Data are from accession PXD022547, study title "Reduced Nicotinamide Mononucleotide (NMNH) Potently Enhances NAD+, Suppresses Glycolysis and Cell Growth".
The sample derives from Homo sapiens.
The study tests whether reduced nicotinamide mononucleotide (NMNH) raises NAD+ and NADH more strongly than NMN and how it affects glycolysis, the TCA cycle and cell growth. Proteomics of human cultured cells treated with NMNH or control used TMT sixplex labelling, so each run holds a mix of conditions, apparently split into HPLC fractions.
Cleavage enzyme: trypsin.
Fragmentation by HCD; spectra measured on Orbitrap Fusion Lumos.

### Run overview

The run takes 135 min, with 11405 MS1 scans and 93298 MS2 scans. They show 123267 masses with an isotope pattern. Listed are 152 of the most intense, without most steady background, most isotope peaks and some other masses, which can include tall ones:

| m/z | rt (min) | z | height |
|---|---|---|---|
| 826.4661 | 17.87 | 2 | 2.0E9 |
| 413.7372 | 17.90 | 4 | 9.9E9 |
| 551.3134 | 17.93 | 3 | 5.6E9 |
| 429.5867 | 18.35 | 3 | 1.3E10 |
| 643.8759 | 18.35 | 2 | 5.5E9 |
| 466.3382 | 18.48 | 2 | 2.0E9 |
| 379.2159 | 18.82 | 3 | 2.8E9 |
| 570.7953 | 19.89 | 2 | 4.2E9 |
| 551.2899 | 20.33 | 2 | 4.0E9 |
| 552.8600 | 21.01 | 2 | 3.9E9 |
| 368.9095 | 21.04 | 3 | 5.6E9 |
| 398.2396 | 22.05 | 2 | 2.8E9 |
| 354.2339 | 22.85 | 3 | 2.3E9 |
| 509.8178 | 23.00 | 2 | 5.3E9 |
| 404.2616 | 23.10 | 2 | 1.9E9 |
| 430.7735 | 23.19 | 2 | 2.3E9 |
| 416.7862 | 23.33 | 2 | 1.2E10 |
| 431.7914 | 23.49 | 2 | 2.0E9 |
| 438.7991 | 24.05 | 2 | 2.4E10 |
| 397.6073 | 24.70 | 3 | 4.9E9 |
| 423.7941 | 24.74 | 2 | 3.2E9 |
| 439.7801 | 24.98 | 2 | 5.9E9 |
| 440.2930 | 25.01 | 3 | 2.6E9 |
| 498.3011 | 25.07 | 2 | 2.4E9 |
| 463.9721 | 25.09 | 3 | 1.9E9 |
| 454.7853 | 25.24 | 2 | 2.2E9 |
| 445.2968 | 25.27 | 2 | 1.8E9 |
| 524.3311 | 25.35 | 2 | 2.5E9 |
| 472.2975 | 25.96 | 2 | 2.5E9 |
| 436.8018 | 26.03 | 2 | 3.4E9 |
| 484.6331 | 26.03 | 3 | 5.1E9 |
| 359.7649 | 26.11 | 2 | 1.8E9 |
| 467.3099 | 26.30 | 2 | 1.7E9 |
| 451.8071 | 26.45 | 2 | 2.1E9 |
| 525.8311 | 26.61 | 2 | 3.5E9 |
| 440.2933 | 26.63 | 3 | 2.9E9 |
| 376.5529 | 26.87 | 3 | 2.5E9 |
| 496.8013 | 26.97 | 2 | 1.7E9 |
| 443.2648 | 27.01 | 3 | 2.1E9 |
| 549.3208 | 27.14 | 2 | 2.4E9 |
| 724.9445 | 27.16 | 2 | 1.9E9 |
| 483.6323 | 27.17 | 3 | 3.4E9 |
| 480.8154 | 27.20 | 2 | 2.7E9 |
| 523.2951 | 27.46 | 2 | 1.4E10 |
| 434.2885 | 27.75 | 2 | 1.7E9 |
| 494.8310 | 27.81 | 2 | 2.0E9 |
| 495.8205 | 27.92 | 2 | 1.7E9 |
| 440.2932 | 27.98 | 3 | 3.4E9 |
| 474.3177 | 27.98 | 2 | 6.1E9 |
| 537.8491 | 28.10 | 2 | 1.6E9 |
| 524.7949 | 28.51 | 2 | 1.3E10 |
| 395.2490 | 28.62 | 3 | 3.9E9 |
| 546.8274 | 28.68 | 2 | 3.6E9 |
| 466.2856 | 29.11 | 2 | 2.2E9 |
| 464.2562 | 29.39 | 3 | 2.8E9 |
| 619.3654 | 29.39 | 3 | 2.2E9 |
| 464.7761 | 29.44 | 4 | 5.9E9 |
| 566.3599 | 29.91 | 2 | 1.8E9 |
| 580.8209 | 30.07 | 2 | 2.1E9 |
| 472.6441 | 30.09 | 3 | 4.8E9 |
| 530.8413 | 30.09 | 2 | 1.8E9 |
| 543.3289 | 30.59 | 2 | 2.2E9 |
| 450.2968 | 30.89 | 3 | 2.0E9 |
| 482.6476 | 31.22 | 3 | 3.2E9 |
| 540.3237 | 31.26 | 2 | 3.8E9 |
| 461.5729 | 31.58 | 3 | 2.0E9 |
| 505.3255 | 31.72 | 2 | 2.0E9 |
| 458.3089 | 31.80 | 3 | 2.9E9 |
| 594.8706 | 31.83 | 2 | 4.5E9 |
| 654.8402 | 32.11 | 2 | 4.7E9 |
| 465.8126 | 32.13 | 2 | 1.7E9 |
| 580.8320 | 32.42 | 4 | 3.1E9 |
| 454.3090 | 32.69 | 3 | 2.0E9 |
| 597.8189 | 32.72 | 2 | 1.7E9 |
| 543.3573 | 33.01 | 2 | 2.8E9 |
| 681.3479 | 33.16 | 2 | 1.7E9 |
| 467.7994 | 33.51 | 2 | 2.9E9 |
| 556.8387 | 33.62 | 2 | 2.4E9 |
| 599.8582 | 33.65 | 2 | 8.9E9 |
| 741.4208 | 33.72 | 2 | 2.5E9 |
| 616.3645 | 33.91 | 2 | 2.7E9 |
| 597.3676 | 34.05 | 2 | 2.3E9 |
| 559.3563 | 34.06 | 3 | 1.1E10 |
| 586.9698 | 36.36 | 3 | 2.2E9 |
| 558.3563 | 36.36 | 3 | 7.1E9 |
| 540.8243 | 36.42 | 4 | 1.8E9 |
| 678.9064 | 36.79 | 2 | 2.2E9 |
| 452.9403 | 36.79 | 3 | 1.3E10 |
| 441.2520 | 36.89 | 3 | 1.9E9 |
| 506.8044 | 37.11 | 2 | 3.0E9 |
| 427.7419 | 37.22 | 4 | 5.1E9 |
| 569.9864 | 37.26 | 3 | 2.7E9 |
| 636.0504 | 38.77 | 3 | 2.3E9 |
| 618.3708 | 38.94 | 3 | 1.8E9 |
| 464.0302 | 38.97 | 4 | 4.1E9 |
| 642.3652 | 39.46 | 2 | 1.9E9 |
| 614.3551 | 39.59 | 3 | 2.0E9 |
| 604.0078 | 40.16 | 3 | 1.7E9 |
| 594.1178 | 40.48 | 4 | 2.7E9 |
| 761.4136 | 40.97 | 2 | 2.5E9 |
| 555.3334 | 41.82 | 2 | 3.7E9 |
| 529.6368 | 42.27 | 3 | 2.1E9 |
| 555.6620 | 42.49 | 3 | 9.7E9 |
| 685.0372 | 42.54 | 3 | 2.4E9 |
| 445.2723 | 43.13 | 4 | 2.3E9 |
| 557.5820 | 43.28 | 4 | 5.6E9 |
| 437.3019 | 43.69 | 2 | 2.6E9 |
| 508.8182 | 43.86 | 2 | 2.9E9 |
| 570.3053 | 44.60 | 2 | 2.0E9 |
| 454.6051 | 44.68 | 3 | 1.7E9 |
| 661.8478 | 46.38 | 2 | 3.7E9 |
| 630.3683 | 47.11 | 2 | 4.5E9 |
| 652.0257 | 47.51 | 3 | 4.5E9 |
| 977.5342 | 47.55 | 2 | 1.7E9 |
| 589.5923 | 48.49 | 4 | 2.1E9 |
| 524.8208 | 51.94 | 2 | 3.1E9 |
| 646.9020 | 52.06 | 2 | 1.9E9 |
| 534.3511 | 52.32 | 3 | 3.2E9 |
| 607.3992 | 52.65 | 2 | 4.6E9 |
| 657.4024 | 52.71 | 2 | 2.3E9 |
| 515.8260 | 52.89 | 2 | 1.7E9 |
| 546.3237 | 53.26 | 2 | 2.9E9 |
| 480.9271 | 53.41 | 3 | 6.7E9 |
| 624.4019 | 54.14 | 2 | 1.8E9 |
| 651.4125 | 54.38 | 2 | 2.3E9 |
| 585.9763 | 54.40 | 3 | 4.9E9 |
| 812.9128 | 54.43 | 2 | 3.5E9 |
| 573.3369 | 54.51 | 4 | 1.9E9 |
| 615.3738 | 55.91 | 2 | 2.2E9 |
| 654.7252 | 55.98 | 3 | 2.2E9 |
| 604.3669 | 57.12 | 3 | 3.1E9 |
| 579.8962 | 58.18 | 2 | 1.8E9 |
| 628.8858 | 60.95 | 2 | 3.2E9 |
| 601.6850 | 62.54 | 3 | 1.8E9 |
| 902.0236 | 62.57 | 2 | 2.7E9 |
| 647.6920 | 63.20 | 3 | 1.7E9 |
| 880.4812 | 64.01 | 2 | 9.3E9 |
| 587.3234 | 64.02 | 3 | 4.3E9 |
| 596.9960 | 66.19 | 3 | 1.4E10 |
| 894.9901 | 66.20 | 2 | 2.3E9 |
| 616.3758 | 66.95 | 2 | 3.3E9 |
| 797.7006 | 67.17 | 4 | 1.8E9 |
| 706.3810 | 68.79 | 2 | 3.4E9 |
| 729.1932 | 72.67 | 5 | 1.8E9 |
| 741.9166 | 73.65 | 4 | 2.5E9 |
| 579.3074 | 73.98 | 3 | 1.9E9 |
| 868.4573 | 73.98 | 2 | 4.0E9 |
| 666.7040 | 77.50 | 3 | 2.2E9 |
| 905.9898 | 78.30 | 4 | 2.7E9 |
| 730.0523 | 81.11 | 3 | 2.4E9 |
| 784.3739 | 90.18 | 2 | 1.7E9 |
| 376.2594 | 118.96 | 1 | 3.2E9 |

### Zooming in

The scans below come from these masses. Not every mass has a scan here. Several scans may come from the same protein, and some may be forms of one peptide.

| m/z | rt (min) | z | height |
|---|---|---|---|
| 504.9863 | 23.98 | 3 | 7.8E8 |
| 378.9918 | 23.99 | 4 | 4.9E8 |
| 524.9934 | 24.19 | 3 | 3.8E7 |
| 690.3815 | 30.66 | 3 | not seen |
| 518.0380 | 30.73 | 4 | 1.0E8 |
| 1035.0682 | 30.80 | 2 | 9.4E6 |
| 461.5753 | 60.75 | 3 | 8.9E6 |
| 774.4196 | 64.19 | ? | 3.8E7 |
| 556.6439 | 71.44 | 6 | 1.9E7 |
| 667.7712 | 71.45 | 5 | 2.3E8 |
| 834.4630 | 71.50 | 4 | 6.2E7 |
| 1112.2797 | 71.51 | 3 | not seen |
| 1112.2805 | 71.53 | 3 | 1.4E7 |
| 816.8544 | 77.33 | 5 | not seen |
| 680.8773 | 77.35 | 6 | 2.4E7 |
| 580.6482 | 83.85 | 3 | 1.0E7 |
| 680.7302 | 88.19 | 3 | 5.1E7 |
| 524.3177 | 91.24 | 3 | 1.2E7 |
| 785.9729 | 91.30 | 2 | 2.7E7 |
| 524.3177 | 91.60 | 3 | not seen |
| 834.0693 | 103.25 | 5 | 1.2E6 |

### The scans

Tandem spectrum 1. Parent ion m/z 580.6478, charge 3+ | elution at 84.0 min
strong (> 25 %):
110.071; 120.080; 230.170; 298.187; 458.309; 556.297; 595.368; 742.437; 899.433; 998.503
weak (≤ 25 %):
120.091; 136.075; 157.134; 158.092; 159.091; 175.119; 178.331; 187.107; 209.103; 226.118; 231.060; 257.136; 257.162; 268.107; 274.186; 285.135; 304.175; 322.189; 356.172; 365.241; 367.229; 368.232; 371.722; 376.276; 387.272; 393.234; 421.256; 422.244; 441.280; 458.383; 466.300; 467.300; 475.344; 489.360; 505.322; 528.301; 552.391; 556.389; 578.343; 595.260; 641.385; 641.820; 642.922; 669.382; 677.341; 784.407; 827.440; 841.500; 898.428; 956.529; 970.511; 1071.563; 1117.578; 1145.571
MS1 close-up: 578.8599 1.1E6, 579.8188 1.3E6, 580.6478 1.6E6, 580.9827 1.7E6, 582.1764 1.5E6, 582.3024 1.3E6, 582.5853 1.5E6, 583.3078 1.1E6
ID: [TMT6plex]-YYIDDVFHALVR
Estimated confidence: secure
Assignments:
y1 +R 175.119
y2 +V 274.186
y3 +L 387.272
y4 +A 458.309
y5 +H 595.368
y5 2+ 298.187
y6 +F 742.437
y6 2+ 371.722
y7 +V 841.500
y7 2+ 421.256
y8 +D 956.529
y9 +D 1071.563
b1 +[TMT6plex]-Y 393.234
b2 +Y 556.297
b3 +I 669.382
b4 +D 784.407
b5 +D 899.433
b6 +V 998.503
b7 +F 1145.571
b8 2+ +H 641.820
b9 2+ +A 677.341
y1-NH3 158.092
y2-NH3 257.162
y4-NH3 441.280
y5-NH3 578.343
a1 365.241
a2 528.301
a3 641.385
a6 970.511
a7 1117.578
int(HA) 209.103
int(DD) 231.060
int(FH) 285.135
int(HAL) 322.189
int(FHA) 356.172
immonium H 110.071
immonium F 120.080
immonium Y 136.075
intact tag 230.170

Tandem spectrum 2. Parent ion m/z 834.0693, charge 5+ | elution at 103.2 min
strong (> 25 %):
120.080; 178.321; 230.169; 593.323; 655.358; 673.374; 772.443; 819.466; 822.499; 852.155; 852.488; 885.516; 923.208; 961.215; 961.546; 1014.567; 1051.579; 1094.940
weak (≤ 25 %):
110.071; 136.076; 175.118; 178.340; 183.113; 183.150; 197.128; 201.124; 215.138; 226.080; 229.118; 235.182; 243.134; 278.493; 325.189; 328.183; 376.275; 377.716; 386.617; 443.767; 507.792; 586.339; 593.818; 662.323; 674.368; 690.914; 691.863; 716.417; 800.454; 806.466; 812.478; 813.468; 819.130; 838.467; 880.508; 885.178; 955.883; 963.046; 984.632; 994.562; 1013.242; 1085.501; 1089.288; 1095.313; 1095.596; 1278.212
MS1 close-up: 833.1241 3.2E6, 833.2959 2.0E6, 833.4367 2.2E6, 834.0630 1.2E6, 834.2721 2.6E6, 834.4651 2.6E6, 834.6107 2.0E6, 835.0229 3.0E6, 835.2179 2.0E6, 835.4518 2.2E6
ID: [TMT6plex]-DQLSVLENGVDIVVGTPGRLDDLVSTGK[TMT6plex]LNLSQVR via the M+1 peak
Estimated confidence: favoured
Assignments:
y1 +R 175.118
y13 2+ 822.499
y21 3+ 819.130
y22 3+ +V 852.155
y23 3+ +V 885.178
y25 3+ +DI 961.215
y27 3+ +GV 1013.242
b3 +[TMT6plex]-DQL 586.339
b4 +S 673.374
b5 +V 772.443
b6 +L 885.516
b7 +E 1014.567
b4-H2O 655.358
intact tag 230.169
y21 3+ isotope 819.466
y22 3+ isotope 852.488
y25 3+ isotope 961.546

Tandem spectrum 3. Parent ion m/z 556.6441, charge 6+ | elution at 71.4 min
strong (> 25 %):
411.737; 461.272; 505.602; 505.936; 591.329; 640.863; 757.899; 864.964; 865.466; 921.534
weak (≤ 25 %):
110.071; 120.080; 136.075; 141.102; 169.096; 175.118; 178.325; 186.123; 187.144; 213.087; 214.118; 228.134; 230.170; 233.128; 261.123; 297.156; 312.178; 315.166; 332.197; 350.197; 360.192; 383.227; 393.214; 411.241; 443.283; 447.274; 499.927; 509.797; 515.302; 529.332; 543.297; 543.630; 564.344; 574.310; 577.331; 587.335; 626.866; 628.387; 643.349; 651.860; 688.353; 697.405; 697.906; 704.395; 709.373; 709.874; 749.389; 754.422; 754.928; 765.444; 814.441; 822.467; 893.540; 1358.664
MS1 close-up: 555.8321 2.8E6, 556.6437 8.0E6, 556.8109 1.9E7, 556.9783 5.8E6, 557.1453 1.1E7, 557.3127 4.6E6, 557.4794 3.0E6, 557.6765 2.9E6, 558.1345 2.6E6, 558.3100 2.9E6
ID: [TMT6plex]-GIDIHGVPYVINVTLPDEK[TMT6plex]QNYVHR
Estimated confidence: secure
Assignments:
y1 +R 175.118
y2 +H 312.178
y4 +YV 574.310
y5 +N 688.353
y7 2+ +K[TMT6plex]Q 587.335
y8 2+ +E 651.860
y9 2+ +D 709.373
y10 2+ +P 757.899
y10 3+ 505.602
y11 2+ +L 814.441
y11 3+ 543.297
y12 2+ +T 864.964
b3 +[TMT6plex]-GID 515.302
b4 +I 628.387
b5 +H 765.444
b5 2+ 383.227
b6 +G 822.467
b6 2+ 411.737
b7 +V 921.534
b7 2+ 461.272
b8 2+ +P 509.797
b9 2+ +Y 591.329
b10 2+ +V 640.863
b11 2+ +I 697.405
b12 2+ +N 754.422
y8-NH3 2+ 643.349
y10-NH3 2+ 749.389
a7 893.540
int(NV-CO) 186.123
int(PD) 213.087
int(NV) 214.118
int(IN) 228.134
int(PY-CO) 233.128
int(PY) 261.123
int(NVT-H2O) 297.156
int(NVT) 315.166
int(VPY) 360.192
immonium H 110.071
immonium Y 136.075
intact tag 230.170
y10 3+ isotope 505.936
y11 3+ isotope 543.630
b11 2+ isotope 697.906
y9 2+ isotope 709.874
b12 2+ isotope 754.928
y12 2+ isotope 865.466

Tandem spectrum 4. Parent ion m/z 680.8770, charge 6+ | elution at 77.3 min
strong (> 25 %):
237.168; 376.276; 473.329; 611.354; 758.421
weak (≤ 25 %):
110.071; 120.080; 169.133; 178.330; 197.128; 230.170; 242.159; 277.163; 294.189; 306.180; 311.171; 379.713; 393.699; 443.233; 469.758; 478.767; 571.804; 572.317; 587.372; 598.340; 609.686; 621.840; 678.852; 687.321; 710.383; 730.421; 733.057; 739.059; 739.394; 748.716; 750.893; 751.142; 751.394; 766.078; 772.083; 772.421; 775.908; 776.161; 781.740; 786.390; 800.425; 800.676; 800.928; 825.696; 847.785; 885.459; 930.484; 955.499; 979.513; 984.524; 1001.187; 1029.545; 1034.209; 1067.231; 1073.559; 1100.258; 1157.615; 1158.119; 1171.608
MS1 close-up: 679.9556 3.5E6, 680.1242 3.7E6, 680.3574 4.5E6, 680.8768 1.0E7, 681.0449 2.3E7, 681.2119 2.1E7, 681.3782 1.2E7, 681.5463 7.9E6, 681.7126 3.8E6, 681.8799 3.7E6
ID: [TMT6plex]-IMHFPTWVDLK[TMT6plex]GEDSVPDTVHHVVVPVNPK[TMT6plex]
Estimated confidence: probable
Assignments:
y1 +K[TMT6plex] 376.276
y2 +P 473.329
y2 2+ 237.168
y3 +N 587.372
y3 2+ 294.189
b3 +[TMT6plex]-IMH 611.354
b3 2+ 306.180
b4 +F 758.421
b4 2+ 379.713
b6 2+ +PT 478.767
b7 2+ +W 571.804
b9 2+ +VD 678.852
b11 3+ +LK[TMT6plex] 609.686
b15 3+ 739.059
b16 2+ +V 1157.615
b16 3+ 772.083
b6-H2O 2+ 469.758
int(VP-CO) 169.133
int(VP) 197.128
int(PVN) 311.171
int(PDTVHH) 687.321
immonium H 110.071
immonium F 120.080
intact tag 230.170
b15 3+ isotope 739.394
b16 3+ isotope 772.421
b16 2+ isotope 1158.119

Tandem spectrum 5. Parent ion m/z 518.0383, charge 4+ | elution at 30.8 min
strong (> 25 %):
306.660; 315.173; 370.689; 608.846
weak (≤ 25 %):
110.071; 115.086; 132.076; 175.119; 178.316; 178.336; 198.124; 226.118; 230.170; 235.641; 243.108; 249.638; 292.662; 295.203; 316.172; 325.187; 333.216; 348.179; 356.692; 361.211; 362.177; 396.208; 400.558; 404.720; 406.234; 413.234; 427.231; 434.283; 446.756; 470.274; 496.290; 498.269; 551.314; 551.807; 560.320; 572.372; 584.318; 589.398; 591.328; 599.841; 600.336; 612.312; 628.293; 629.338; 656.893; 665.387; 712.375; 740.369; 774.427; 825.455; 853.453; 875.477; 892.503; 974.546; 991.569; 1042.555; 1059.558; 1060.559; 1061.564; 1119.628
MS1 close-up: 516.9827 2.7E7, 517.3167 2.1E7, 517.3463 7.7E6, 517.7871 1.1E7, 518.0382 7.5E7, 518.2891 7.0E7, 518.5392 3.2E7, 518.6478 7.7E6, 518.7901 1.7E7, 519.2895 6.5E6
ID: [TMT6plex]-MHNQIPQVTSDGK[TMT6plex]R
Estimated confidence: secure
Assignments:
y1 +R 175.119
y3 +GK[TMT6plex] 589.398
y3 2+ 295.203
y6 +TSD 892.503
y6 2+ 446.756
y7 +V 991.569
y7 2+ 496.290
y8 +Q 1119.628
y8 2+ 560.320
y9 2+ +P 608.846
y9 3+ 406.234
y10 2+ +I 665.387
b1 +[TMT6plex]-M 361.211
b2 +H 498.269
b2 2+ 249.638
b3 +N 612.312
b3 2+ 306.660
b4 +Q 740.369
b4 2+ 370.689
b5 +I 853.453
b5 2+ 427.231
y3-NH3 572.372
y5-NH3 774.427
y6-NH3 875.477
y7-NH3 974.546
y8-H2O 2+ 551.314
y8-NH3 2+ 551.807
y9-H2O 2+ 599.841
y9-NH3 2+ 600.336
b4-NH3 2+ 362.177
b7-H2O 1060.559
a1 333.216
a2 470.274
a3 584.318
a4 712.375
a5 825.455
int(PQ-CO) 198.124
int(PQ) 226.118
int(NQ) 243.108
int(PQV) 325.187
int(PQVTSD) 628.293
immonium H 110.071
intact tag 230.170

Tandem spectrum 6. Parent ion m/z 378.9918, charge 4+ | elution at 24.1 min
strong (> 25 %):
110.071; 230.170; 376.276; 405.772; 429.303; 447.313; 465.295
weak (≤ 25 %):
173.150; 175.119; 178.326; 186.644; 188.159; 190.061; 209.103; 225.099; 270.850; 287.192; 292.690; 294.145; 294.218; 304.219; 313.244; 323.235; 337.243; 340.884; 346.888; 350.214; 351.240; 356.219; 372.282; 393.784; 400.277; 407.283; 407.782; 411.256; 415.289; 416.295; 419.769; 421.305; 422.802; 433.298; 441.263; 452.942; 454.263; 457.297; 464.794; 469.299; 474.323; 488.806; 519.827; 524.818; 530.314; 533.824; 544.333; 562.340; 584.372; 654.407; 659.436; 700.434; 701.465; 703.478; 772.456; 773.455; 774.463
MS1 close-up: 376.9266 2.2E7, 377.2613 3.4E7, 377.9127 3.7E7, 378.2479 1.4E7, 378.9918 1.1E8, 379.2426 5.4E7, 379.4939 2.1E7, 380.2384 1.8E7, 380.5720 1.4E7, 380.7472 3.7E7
ID: [TMT6plex]-GIGK[TMT6plex]DHAK[TMT6plex]
Estimated confidence: secure
Assignments:
y1 +K[TMT6plex] 376.276
y2 +A 447.313
y3 +H 584.372
y3 2+ 292.690
b1 +[TMT6plex]-G 287.192
b2 +I 400.277
b3 +G 457.297
b4 2+ +K[TMT6plex] 407.782
b5 2+ +D 465.295
b6 2+ +H 533.824
b6 3+ 356.219
y5-H2O 2+ 519.827
b6-H2O 2+ 524.818
a2 372.282
a3 429.303
int(HA) 209.103
int(GK[TMT6plex]) 415.289
int(GK[TMT6plex]D) 530.314
immonium H 110.071
intact tag 230.170

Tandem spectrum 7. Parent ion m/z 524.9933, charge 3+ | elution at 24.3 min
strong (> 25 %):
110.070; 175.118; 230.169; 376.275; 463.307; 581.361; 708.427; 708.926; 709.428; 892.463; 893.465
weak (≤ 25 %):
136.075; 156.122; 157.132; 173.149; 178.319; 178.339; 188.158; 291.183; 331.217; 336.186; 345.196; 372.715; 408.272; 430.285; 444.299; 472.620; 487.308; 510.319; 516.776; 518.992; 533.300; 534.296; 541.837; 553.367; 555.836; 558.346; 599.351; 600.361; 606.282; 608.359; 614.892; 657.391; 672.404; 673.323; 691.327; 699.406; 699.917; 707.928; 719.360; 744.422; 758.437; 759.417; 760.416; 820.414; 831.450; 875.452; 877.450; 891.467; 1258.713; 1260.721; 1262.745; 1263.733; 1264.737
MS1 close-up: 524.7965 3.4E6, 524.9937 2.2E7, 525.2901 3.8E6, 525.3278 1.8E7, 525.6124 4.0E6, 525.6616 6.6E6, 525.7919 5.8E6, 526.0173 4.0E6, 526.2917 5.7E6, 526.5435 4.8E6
ID: [TMT6plex]-DLK[TMT6plex]TGHSK[TMT6plex]
Estimated confidence: secure
Assignments:
y1 +K[TMT6plex] 376.275
y2 +S 463.307
y3 +H 600.361
y4 +G 657.391
y5 +T 758.437
y6 2+ +K[TMT6plex] 558.346
y7 2+ +L 614.892
b1 +[TMT6plex]-D 345.196
b3 2+ +LK[TMT6plex] 408.272
b5 2+ +TG 487.308
b6 2+ +H 555.836
b7 2+ +S 599.351
a2 430.285
p-H2O 3+ 518.992
immonium H 110.070
intact tag 230.169

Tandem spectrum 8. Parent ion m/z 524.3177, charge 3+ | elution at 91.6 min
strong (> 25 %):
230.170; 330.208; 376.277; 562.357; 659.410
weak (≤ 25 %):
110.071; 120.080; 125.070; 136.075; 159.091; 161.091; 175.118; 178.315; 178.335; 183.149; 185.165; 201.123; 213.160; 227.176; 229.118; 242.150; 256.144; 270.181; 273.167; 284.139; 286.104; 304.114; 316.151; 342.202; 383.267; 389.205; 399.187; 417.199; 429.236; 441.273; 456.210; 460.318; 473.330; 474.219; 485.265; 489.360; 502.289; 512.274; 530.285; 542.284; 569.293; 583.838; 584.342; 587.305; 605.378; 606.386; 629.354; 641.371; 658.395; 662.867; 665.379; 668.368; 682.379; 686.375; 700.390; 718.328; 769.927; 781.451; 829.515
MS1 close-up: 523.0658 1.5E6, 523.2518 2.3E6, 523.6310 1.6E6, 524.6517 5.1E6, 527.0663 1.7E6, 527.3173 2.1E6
ID: TSDLIVLGLPWK[TMT6plex]
Estimated confidence: secure
Assignments:
y1 +K[TMT6plex] 376.277
y2 +W 562.357
y3 +P 659.410
y3 2+ 330.208
y5 +GL 829.515
b3 +TSD 304.114
b4 +L 417.199
b5 +I 530.285
b6 +V 629.354
y2-NH3 2+ 273.167
b3-H2O 286.104
b4-H2O 399.187
b5-H2O 512.274
b8-H2O 781.451
a2 161.091
a4 389.205
a5 502.289
int(IV-CO) 185.165
int(DL-CO) 201.123
int(IV) 213.160
int(LI) 227.176
int(DL) 229.118
int(PW-CO) 256.144
int(VLG) 270.181
int(PW) 284.139
int(SDL) 316.151
int(DLI) 342.202
int(IVLG) 383.267
int(SDLI) 429.236
int(DLIV) 441.273
immonium W 159.091
intact tag 230.170

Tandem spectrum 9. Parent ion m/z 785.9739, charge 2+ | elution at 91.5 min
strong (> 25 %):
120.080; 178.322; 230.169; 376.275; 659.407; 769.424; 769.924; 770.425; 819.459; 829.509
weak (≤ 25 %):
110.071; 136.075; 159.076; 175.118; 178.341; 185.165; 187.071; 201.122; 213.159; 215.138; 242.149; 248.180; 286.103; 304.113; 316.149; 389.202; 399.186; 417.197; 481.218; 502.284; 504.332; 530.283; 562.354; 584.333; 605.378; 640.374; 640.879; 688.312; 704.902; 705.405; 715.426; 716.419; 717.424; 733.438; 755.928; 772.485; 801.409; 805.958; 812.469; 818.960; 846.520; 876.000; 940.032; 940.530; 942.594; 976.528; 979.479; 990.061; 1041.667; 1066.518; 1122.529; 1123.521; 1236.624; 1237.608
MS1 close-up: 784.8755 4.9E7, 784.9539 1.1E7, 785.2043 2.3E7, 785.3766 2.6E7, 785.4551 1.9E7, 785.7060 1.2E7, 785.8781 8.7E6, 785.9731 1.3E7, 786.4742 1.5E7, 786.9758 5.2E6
The same neutral mass as scan 8, in a different charge state and at about the same time. Shared peaks include scan 8's b3, b4, b5, y1, y2, y3 and y5.
ID: TSDLIVLGLPWK[TMT6plex]
Estimated confidence: secure
Assignments:
y1 +K[TMT6plex] 376.275
y2 +W 562.354
y3 +P 659.407
y4 +L 772.485
y5 +G 829.509
y6 +L 942.594
y7 +V 1041.667
b3 +TSD 304.113
b4 +L 417.197
b5 +I 530.283
b3-H2O 286.103
b4-H2O 399.186
a4 389.202
a5 502.284
int(SDL) 316.149
intact tag 230.169

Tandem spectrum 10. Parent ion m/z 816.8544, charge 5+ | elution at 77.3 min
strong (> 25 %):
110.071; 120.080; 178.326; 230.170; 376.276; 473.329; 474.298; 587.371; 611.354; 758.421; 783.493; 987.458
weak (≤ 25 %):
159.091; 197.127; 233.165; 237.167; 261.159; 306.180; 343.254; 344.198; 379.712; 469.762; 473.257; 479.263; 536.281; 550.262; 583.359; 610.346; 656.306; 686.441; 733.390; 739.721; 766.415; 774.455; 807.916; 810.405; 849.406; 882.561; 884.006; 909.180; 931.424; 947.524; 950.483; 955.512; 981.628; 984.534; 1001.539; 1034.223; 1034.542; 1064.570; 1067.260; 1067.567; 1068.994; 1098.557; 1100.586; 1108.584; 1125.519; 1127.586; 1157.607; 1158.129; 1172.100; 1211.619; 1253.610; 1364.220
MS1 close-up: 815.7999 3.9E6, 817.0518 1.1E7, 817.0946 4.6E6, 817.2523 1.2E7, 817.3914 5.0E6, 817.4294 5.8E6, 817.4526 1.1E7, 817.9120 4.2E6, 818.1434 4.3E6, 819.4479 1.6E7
The same neutral mass as scan 4, at another charge and at about the same time. The peaks in common include scan 4's b3, b3 2+, b4, b4 2+, y1, y2, y2 2+ and y3.
ID: [TMT6plex]-IMHFPTWVDLK[TMT6plex]GEDSVPDTVHHVVVPVNPK[TMT6plex]
Estimated confidence: probable
Assignments:
y1 +K[TMT6plex] 376.276
y2 +P 473.329
y2 2+ 237.167
y3 +N 587.371
y4 +V 686.441
y5 +P 783.493
y6 +V 882.561
y7 +V 981.628
y14 2+ 884.006
b1 +[TMT6plex]-I 343.254
b2 +M 474.298
b3 +H 611.354
b3 2+ 306.180
b4 +F 758.421
b4 2+ 379.712
b14 2+ 1064.570
b6-H2O 2+ 469.762
a3 583.359
int(VP) 197.127
int(PDTVH) 550.262
immonium H 110.071
immonium F 120.080
immonium W 159.091
intact tag 230.170

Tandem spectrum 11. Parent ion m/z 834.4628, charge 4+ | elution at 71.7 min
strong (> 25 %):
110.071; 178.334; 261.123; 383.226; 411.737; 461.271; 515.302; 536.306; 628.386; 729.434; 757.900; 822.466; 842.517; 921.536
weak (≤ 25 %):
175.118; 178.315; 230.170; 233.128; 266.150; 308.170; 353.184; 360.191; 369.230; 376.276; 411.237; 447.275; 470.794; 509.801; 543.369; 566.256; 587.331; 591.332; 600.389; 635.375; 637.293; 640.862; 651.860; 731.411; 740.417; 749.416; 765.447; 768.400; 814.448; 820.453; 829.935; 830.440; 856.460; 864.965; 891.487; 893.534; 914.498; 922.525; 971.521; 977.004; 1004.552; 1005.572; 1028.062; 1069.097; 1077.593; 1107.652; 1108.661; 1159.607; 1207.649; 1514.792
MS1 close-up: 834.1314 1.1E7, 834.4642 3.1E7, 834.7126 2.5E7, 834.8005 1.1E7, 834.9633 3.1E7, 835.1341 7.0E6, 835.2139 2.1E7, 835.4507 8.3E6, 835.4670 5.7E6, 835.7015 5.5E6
The same neutral mass as scan 3, at another charge and at about the same time. The peaks in common include scan 3's b8 2+, b9 2+, b10 2+, y1, y8 2+, y10 2+, y11 2+ and y12 2+.
ID: [TMT6plex]-GIDIHGVPYVINVTLPDEK[TMT6plex]QNYVHR
Estimated confidence: secure
Assignments:
y1 +R 175.118
y8 2+ 651.860
y10 +PD 1514.792
y10 2+ 757.900
y11 2+ +L 814.448
y12 2+ +T 864.965
y13 2+ +V 914.498
y14 2+ +N 971.521
y15 2+ +I 1028.062
y16 2+ +V 1077.593
y18 2+ +PY 1207.649
b3 +[TMT6plex]-GID 515.302
b4 +I 628.386
b5 +H 765.447
b5 2+ 383.226
b6 +G 822.466
b6 2+ 411.737
b7 +V 921.536
b7 2+ 461.271
b8 2+ +P 509.801
b9 2+ +Y 591.332
b10 2+ +V 640.862
y12-NH3 2+ 856.460
a4 600.389
a7 893.534
int(PY-CO) 233.128
int(PY) 261.123
int(IHG) 308.170
int(VPY) 360.191
immonium H 110.071
intact tag 230.170

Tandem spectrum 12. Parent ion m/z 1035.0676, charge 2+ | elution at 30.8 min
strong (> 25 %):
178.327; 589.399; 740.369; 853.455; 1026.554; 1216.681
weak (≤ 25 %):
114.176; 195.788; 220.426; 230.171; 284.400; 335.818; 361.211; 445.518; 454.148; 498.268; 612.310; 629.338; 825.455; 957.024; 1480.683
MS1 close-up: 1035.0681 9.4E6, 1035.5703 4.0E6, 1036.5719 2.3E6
The same neutral mass as scan 5, in a different charge state and at about the same time. The peaks in common include that scan's b1, b2, b3, b4, b5 and y3.
ID: [TMT6plex]-MHNQIPQVTSDGK[TMT6plex]R
Estimated confidence: probable
Assignments:
y3 +GK[TMT6plex]R 589.399
y9 1216.681
b1 +[TMT6plex]-M 361.211
b2 +H 498.268
b3 +N 612.310
b4 +Q 740.369
b5 +I 853.455
a5 825.455
p-NH3 2+ 1026.554
intact tag 230.171

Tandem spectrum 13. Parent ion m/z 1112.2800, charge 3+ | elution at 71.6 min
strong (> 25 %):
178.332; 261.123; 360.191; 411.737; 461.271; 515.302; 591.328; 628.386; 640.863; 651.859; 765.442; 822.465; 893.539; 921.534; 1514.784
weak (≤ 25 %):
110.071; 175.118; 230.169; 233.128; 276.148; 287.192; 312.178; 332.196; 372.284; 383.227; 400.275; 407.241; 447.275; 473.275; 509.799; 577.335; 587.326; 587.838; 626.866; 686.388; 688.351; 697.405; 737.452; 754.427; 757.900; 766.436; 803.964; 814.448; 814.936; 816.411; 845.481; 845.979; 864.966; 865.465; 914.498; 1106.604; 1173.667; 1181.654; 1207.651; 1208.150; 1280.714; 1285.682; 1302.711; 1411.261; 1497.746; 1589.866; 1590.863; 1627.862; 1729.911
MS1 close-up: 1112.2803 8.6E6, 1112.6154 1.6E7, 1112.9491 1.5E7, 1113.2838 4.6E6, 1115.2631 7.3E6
Same neutral mass as scan 3, at another charge and at about the same time. Shared peaks include scan 3's b12 2+, y1, y2, y5, y8 2+, y10 2+, y11 2+ and y12 2+.
ID: [TMT6plex]-GIDIHGVPYVINVTLPDEK[TMT6plex]QNYVHR
Estimated confidence: secure
Assignments:
y1 +R 175.118
y2 +H 312.178
y5 +NYV 688.351
y6 +Q 816.411
y7 +K[TMT6plex] 1173.667
y8 +E 1302.711
y8 2+ 651.859
y10 +PD 1514.784
y10 2+ 757.900
y11 +L 1627.862
y11 2+ 814.448
y12 2+ +T 864.966
y13 2+ +V 914.498
y18 2+ 1207.651
b1 +[TMT6plex]-G 287.192
b2 +I 400.275
b3 +D 515.302
b4 +I 628.386
b5 +H 765.442
b5 2+ 383.227
b6 +G 822.465
b6 2+ 411.737
b7 +V 921.534
b7 2+ 461.271
b8 2+ +P 509.799
b9 +Y 1181.654
b9 2+ 591.328
b10 +V 1280.714
b10 2+ 640.863
b11 2+ +I 697.405
b12 2+ +N 754.427
b13 2+ +V 803.964
b14-H2O 2+ 845.481
b14-NH3 2+ 845.979
a2 372.284
a5 737.452
a7 893.539
p-NH3 3+ 1106.604
int(PY-CO) 233.128
int(PY) 261.123
int(VPY) 360.191
int(IHGV) 407.241
int(PYVI) 473.275
int(PYVINV) 686.388
immonium H 110.071
intact tag 230.169
y12 2+ isotope 865.465
y18 2+ isotope 1208.150

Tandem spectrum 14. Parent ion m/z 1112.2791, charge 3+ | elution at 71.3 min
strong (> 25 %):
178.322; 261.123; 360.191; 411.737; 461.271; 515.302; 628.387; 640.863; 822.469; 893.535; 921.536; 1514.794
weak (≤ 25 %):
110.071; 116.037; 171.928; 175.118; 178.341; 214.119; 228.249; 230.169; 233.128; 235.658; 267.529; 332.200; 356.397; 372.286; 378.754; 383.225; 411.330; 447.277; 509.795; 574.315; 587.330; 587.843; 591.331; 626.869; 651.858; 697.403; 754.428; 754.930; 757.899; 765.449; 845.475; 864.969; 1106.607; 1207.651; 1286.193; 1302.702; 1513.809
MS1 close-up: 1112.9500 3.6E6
The same precursor as scan 13 and at about the same time. The peaks in common include that scan's b12 2+, y1, y8, y8 2+, y10, y10 2+, y12 2+ and y18 2+.
ID: [TMT6plex]-GIDIHGVPYVINVTLPDEK[TMT6plex]QNYVHR
Estimated confidence: secure
Assignments:
y1 +R 175.118
y4 +YVH 574.315
y7 2+ +K[TMT6plex]QN 587.330
y8 +E 1302.702
y8 2+ 651.858
y10 +PD 1514.794
y10 2+ 757.899
y12 2+ +TL 864.969
y18 2+ 1207.651
b3 +[TMT6plex]-GID 515.302
b4 +I 628.387
b5 +H 765.449
b5 2+ 383.225
b6 +G 822.469
b6 2+ 411.737
b7 +V 921.536
b7 2+ 461.271
b8 2+ +P 509.795
b9 2+ +Y 591.331
b10 2+ +V 640.863
b11 2+ +I 697.403
b12 2+ +N 754.428
b14-H2O 2+ 845.475
a2 372.286
a7 893.535
p-NH3 3+ 1106.607
int(NV) 214.119
int(PY-CO) 233.128
int(PY) 261.123
int(VPY) 360.191
immonium H 110.071
intact tag 230.169
b12 2+ isotope 754.930

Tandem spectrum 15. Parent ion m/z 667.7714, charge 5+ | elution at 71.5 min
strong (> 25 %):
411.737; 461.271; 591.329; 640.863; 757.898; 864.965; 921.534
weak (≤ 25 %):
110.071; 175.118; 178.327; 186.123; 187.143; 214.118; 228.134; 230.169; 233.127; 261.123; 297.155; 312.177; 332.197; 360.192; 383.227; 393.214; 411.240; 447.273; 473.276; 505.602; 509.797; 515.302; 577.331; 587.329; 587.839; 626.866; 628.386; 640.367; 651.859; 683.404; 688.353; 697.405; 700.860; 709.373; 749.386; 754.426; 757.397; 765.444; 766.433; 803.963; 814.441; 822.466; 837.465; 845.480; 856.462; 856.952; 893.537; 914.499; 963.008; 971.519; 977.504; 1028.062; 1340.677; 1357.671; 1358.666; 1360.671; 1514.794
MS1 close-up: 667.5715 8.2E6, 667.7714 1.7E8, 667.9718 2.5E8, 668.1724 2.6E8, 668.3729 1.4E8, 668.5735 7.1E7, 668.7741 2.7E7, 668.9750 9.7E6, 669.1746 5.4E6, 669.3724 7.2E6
The same neutral mass as scan 3, in a different charge state and at about the same time. The peaks in common include that scan's y2, y5, y8 2+, y9 2+, y10 2+, y10 3+, y11 2+ and y12 2+.
ID: [TMT6plex]-GIDIHGVPYVINVTLPDEK[TMT6plex]QNYVHR
Estimated confidence: secure
Assignments:
y1 +R 175.118
y2 +H 312.177
y5 +NYV 688.353
y8 2+ +EK[TMT6plex]Q 651.859
y9 2+ +D 709.373
y10 +P 1514.794
y10 2+ 757.898
y10 3+ 505.602
y11 2+ +L 814.441
y12 2+ +T 864.965
y13 2+ +V 914.499
y14 2+ +N 971.519
y15 2+ +I 1028.062
b3 +[TMT6plex]-GID 515.302
b4 +I 628.386
b5 +H 765.444
b5 2+ 383.227
b6 +G 822.466
b6 2+ 411.737
b7 +V 921.534
b7 2+ 461.271
b8 2+ +P 509.797
b9 2+ +Y 591.329
b10 2+ +V 640.863
b11 2+ +I 697.405
b12 2+ +N 754.426
b13 2+ +V 803.963
y9-NH3 2+ 700.860
y10-NH3 2+ 749.386
y14-NH3 2+ 963.008
b14-H2O 2+ 845.480
a7 893.537
int(NV-CO) 186.123
int(NV) 214.118
int(IN) 228.134
int(PY-CO) 233.127
int(PY) 261.123
int(VPY) 360.192
int(PYVI) 473.276
immonium H 110.071
intact tag 230.169

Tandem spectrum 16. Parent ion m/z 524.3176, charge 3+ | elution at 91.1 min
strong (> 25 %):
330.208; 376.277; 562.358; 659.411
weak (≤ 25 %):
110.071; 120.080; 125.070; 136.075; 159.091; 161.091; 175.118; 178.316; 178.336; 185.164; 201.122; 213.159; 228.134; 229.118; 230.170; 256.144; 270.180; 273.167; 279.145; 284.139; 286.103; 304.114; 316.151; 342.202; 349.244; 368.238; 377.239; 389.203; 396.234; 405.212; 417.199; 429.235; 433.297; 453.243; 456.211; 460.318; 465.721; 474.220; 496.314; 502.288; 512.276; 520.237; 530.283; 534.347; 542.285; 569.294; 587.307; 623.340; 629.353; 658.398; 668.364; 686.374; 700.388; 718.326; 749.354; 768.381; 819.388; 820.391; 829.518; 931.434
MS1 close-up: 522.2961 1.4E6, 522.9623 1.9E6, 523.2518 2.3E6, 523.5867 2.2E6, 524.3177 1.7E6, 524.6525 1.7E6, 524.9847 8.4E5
Same precursor as scan 8 and at about the same time. The peaks in common include that scan's b4, b5, b6, y1, y2, y3, y3 2+ and y5.
ID: TSDLIVLGLPWK[TMT6plex]
Estimated confidence: secure
Assignments:
y1 +K[TMT6plex] 376.277
y2 +W 562.358
y3 +P 659.411
y3 2+ 330.208
y5 +GL 829.518
b3 +TSD 304.114
b4 +L 417.199
b5 +I 530.283
b6 +V 629.353
y2-NH3 2+ 273.167
b3-H2O 286.103
b5-H2O 512.276
a2 161.091
a4 389.203
a5 502.288
int(IV-CO) 185.164
int(DL-CO) 201.122
int(IV) 213.159
int(DL) 229.118
int(PW-CO) 256.144
int(VLG) 270.180
int(PW) 284.139
int(SDL) 316.151
int(DLI) 342.202
int(SDLI) 429.235
immonium W 159.091
intact tag 230.170

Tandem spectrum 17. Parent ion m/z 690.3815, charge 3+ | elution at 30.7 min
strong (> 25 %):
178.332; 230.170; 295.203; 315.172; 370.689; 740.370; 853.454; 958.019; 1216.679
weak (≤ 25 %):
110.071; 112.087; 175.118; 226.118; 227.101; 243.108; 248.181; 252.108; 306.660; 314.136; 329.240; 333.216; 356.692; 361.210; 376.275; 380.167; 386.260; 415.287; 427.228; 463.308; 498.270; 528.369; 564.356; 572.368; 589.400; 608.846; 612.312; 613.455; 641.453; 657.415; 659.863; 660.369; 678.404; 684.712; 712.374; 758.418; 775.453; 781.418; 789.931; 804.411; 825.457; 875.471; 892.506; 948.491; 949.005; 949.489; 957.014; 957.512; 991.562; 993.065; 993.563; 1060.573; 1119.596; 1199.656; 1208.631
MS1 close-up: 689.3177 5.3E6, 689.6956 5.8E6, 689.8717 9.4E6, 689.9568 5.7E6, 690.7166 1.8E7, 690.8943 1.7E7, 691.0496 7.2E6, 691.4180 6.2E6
Same neutral mass as scan 5, in a different charge state and at about the same time. Shared peaks include that scan's b4 2+, b5, b5 2+, y1, y3, y3 2+, y6 and y9 2+.
ID: [TMT6plex]-MHNQIPQVTSDGK[TMT6plex]R
Estimated confidence: secure
Assignments:
y1 +R 175.118
y3 +GK[TMT6plex] 589.400
y3 2+ 295.203
y6 +TSD 892.506
y9 +PQV 1216.679
y9 2+ 608.846
b1 +[TMT6plex]-M 361.210
b2 +H 498.270
b3 +N 612.312
b3 2+ 306.660
b4 +Q 740.370
b4 2+ 370.689
b5 +I 853.454
b5 2+ 427.228
y3-NH3 572.368
y6-NH3 875.471
y9-NH3 1199.656
a1 333.216
a4 712.374
a5 825.457
p-NH3 3+ 684.712
int(PQ) 226.118
int(NQ) 243.108
int(HN) 252.108
int(HNQ) 380.167
int(GK[TMT6plex]) 415.287
immonium H 110.071
immonium R-NH3 112.087
intact tag 230.170

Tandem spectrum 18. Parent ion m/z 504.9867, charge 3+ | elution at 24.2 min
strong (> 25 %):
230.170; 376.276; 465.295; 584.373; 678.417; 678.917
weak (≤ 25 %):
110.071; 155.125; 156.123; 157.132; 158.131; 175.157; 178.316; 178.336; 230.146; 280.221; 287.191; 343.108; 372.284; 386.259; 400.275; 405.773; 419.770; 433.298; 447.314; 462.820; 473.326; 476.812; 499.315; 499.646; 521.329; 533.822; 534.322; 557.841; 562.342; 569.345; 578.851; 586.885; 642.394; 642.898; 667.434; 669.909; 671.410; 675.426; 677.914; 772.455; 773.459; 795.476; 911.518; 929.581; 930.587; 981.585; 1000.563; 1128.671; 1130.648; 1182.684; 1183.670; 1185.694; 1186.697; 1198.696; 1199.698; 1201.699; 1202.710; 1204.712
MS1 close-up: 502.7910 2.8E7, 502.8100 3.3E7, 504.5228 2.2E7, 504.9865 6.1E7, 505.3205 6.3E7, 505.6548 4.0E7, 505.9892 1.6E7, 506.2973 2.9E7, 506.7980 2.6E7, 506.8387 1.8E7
Same neutral mass as scan 6, at another charge and at about the same time. Recurring here: that scan's b1, b2, b5 2+, b6 2+, y1, y2 and y3.
ID: [TMT6plex]-GIGK[TMT6plex]DHAK[TMT6plex]
Estimated confidence: secure
Assignments:
y1 +K[TMT6plex] 376.276
y2 +A 447.314
y3 +H 584.373
b1 +[TMT6plex]-G 287.191
b2 +I 400.275
b5 +GK[TMT6plex]D 929.581
b5 2+ 465.295
b6 2+ +H 533.822
b7 2+ +A 569.345
a2 372.284
p-NH3 3+ 499.315
immonium H 110.071
intact tag 230.170
p-NH3 3+ isotope 499.646
b6 2+ isotope 534.322
b5 isotope 930.587

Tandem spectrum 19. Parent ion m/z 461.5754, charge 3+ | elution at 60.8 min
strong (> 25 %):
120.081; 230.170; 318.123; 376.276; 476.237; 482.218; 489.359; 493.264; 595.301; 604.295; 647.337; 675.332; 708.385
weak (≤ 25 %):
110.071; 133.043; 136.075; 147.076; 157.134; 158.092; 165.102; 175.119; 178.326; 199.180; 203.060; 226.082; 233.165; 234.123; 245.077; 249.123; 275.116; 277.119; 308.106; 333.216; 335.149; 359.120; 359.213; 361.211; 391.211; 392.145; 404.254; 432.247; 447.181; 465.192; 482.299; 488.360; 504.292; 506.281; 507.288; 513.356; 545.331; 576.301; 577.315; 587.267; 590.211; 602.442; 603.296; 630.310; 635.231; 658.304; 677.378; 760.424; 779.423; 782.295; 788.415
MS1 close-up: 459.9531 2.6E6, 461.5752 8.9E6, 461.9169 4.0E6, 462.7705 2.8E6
ID: [TMT6plex]-MDQAIIFC[Carbamidomethyl]R
Estimated confidence: secure
Assignments:
y1 +R 175.119
y2 +C[Carbamidomethyl] 335.149
y3 +F 482.218
y4 +I 595.301
y5 +I 708.385
y6 +A 779.423
b1 +[TMT6plex]-M 361.211
b2 +D 476.237
b3 +Q 604.295
b4 +A 675.332
b5 +I 788.415
y1-NH3 158.092
y2-NH3 318.123
y3-NH3 465.192
b3-NH3 587.267
b4-NH3 658.304
a1 333.216
a3 576.301
a4 647.337
a5 760.424
int(FC[Carbamidomethyl]) 308.106
immonium F 120.081
immonium C(cam) 133.043
intact tag 230.170

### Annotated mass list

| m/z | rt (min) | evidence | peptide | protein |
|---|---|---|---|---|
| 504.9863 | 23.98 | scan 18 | [TMT6plex]-GIGK[TMT6plex]DHAK[TMT6plex] | POLR1C |
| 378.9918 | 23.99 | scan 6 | [TMT6plex]-GIGK[TMT6plex]DHAK[TMT6plex] | POLR1C |
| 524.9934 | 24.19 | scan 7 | [TMT6plex]-DLK[TMT6plex]TGHSK[TMT6plex] | TARDBP |
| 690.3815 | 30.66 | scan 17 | [TMT6plex]-MHNQIPQVTSDGK[TMT6plex]R | DDX1 |
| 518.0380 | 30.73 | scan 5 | [TMT6plex]-MHNQIPQVTSDGK[TMT6plex]R | DDX1 |
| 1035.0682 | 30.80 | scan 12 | [TMT6plex]-MHNQIPQVTSDGK[TMT6plex]R | DDX1 |
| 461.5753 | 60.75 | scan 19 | [TMT6plex]-MDQAIIFC[Carbamidomethyl]R | DDX1 |
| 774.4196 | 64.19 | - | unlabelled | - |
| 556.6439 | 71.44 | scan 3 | [TMT6plex]-GIDIHGVPYVINVTLPDEK[TMT6plex]QNYVHR | DDX1 |
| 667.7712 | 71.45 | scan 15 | [TMT6plex]-GIDIHGVPYVINVTLPDEK[TMT6plex]QNYVHR | DDX1 |
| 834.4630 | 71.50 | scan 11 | [TMT6plex]-GIDIHGVPYVINVTLPDEK[TMT6plex]QNYVHR | DDX1 |
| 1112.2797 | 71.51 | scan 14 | [TMT6plex]-GIDIHGVPYVINVTLPDEK[TMT6plex]QNYVHR | DDX1 |
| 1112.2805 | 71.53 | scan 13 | [TMT6plex]-GIDIHGVPYVINVTLPDEK[TMT6plex]QNYVHR | DDX1 |
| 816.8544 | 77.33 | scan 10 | [TMT6plex]-IMHFPTWVDLK[TMT6plex]GEDSVPDTVHHVVVPVNPK[TMT6plex] | DDX1 |
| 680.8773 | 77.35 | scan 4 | [TMT6plex]-IMHFPTWVDLK[TMT6plex]GEDSVPDTVHHVVVPVNPK[TMT6plex] | DDX1 |
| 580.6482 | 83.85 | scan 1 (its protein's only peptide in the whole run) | [TMT6plex]-YYIDDVFHALVR | RIT1 (rests on one peptide) |
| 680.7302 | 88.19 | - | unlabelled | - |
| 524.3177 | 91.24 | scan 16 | TSDLIVLGLPWK[TMT6plex] | TARDBP |
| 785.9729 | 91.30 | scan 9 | TSDLIVLGLPWK[TMT6plex] | TARDBP |
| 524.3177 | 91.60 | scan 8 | TSDLIVLGLPWK[TMT6plex] | TARDBP |
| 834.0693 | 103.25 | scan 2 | [TMT6plex]-DQLSVLENGVDIVVGTPGRLDDLVSTGK[TMT6plex]LNLSQVR via the M+1 peak (uncertain) | DDX1, if the peptide is right |

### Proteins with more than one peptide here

- Scans 3, 4, 5, 10, 11, 12, 13, 14, 15, 17 and 19: 4 peptides of ATP-dependent RNA helicase DDX1 (DDX1, Q92499). These scans cover residues 387-400, 422-451, 506-514 and 578-602 of its 740 residues. Scan 2 may belong here too.
- Scans 7, 8, 9 and 16: 2 peptides of TAR DNA-binding protein 43 (TARDBP, Q13148). These scans cover residues 103-114 and 138-145 of its 414 residues.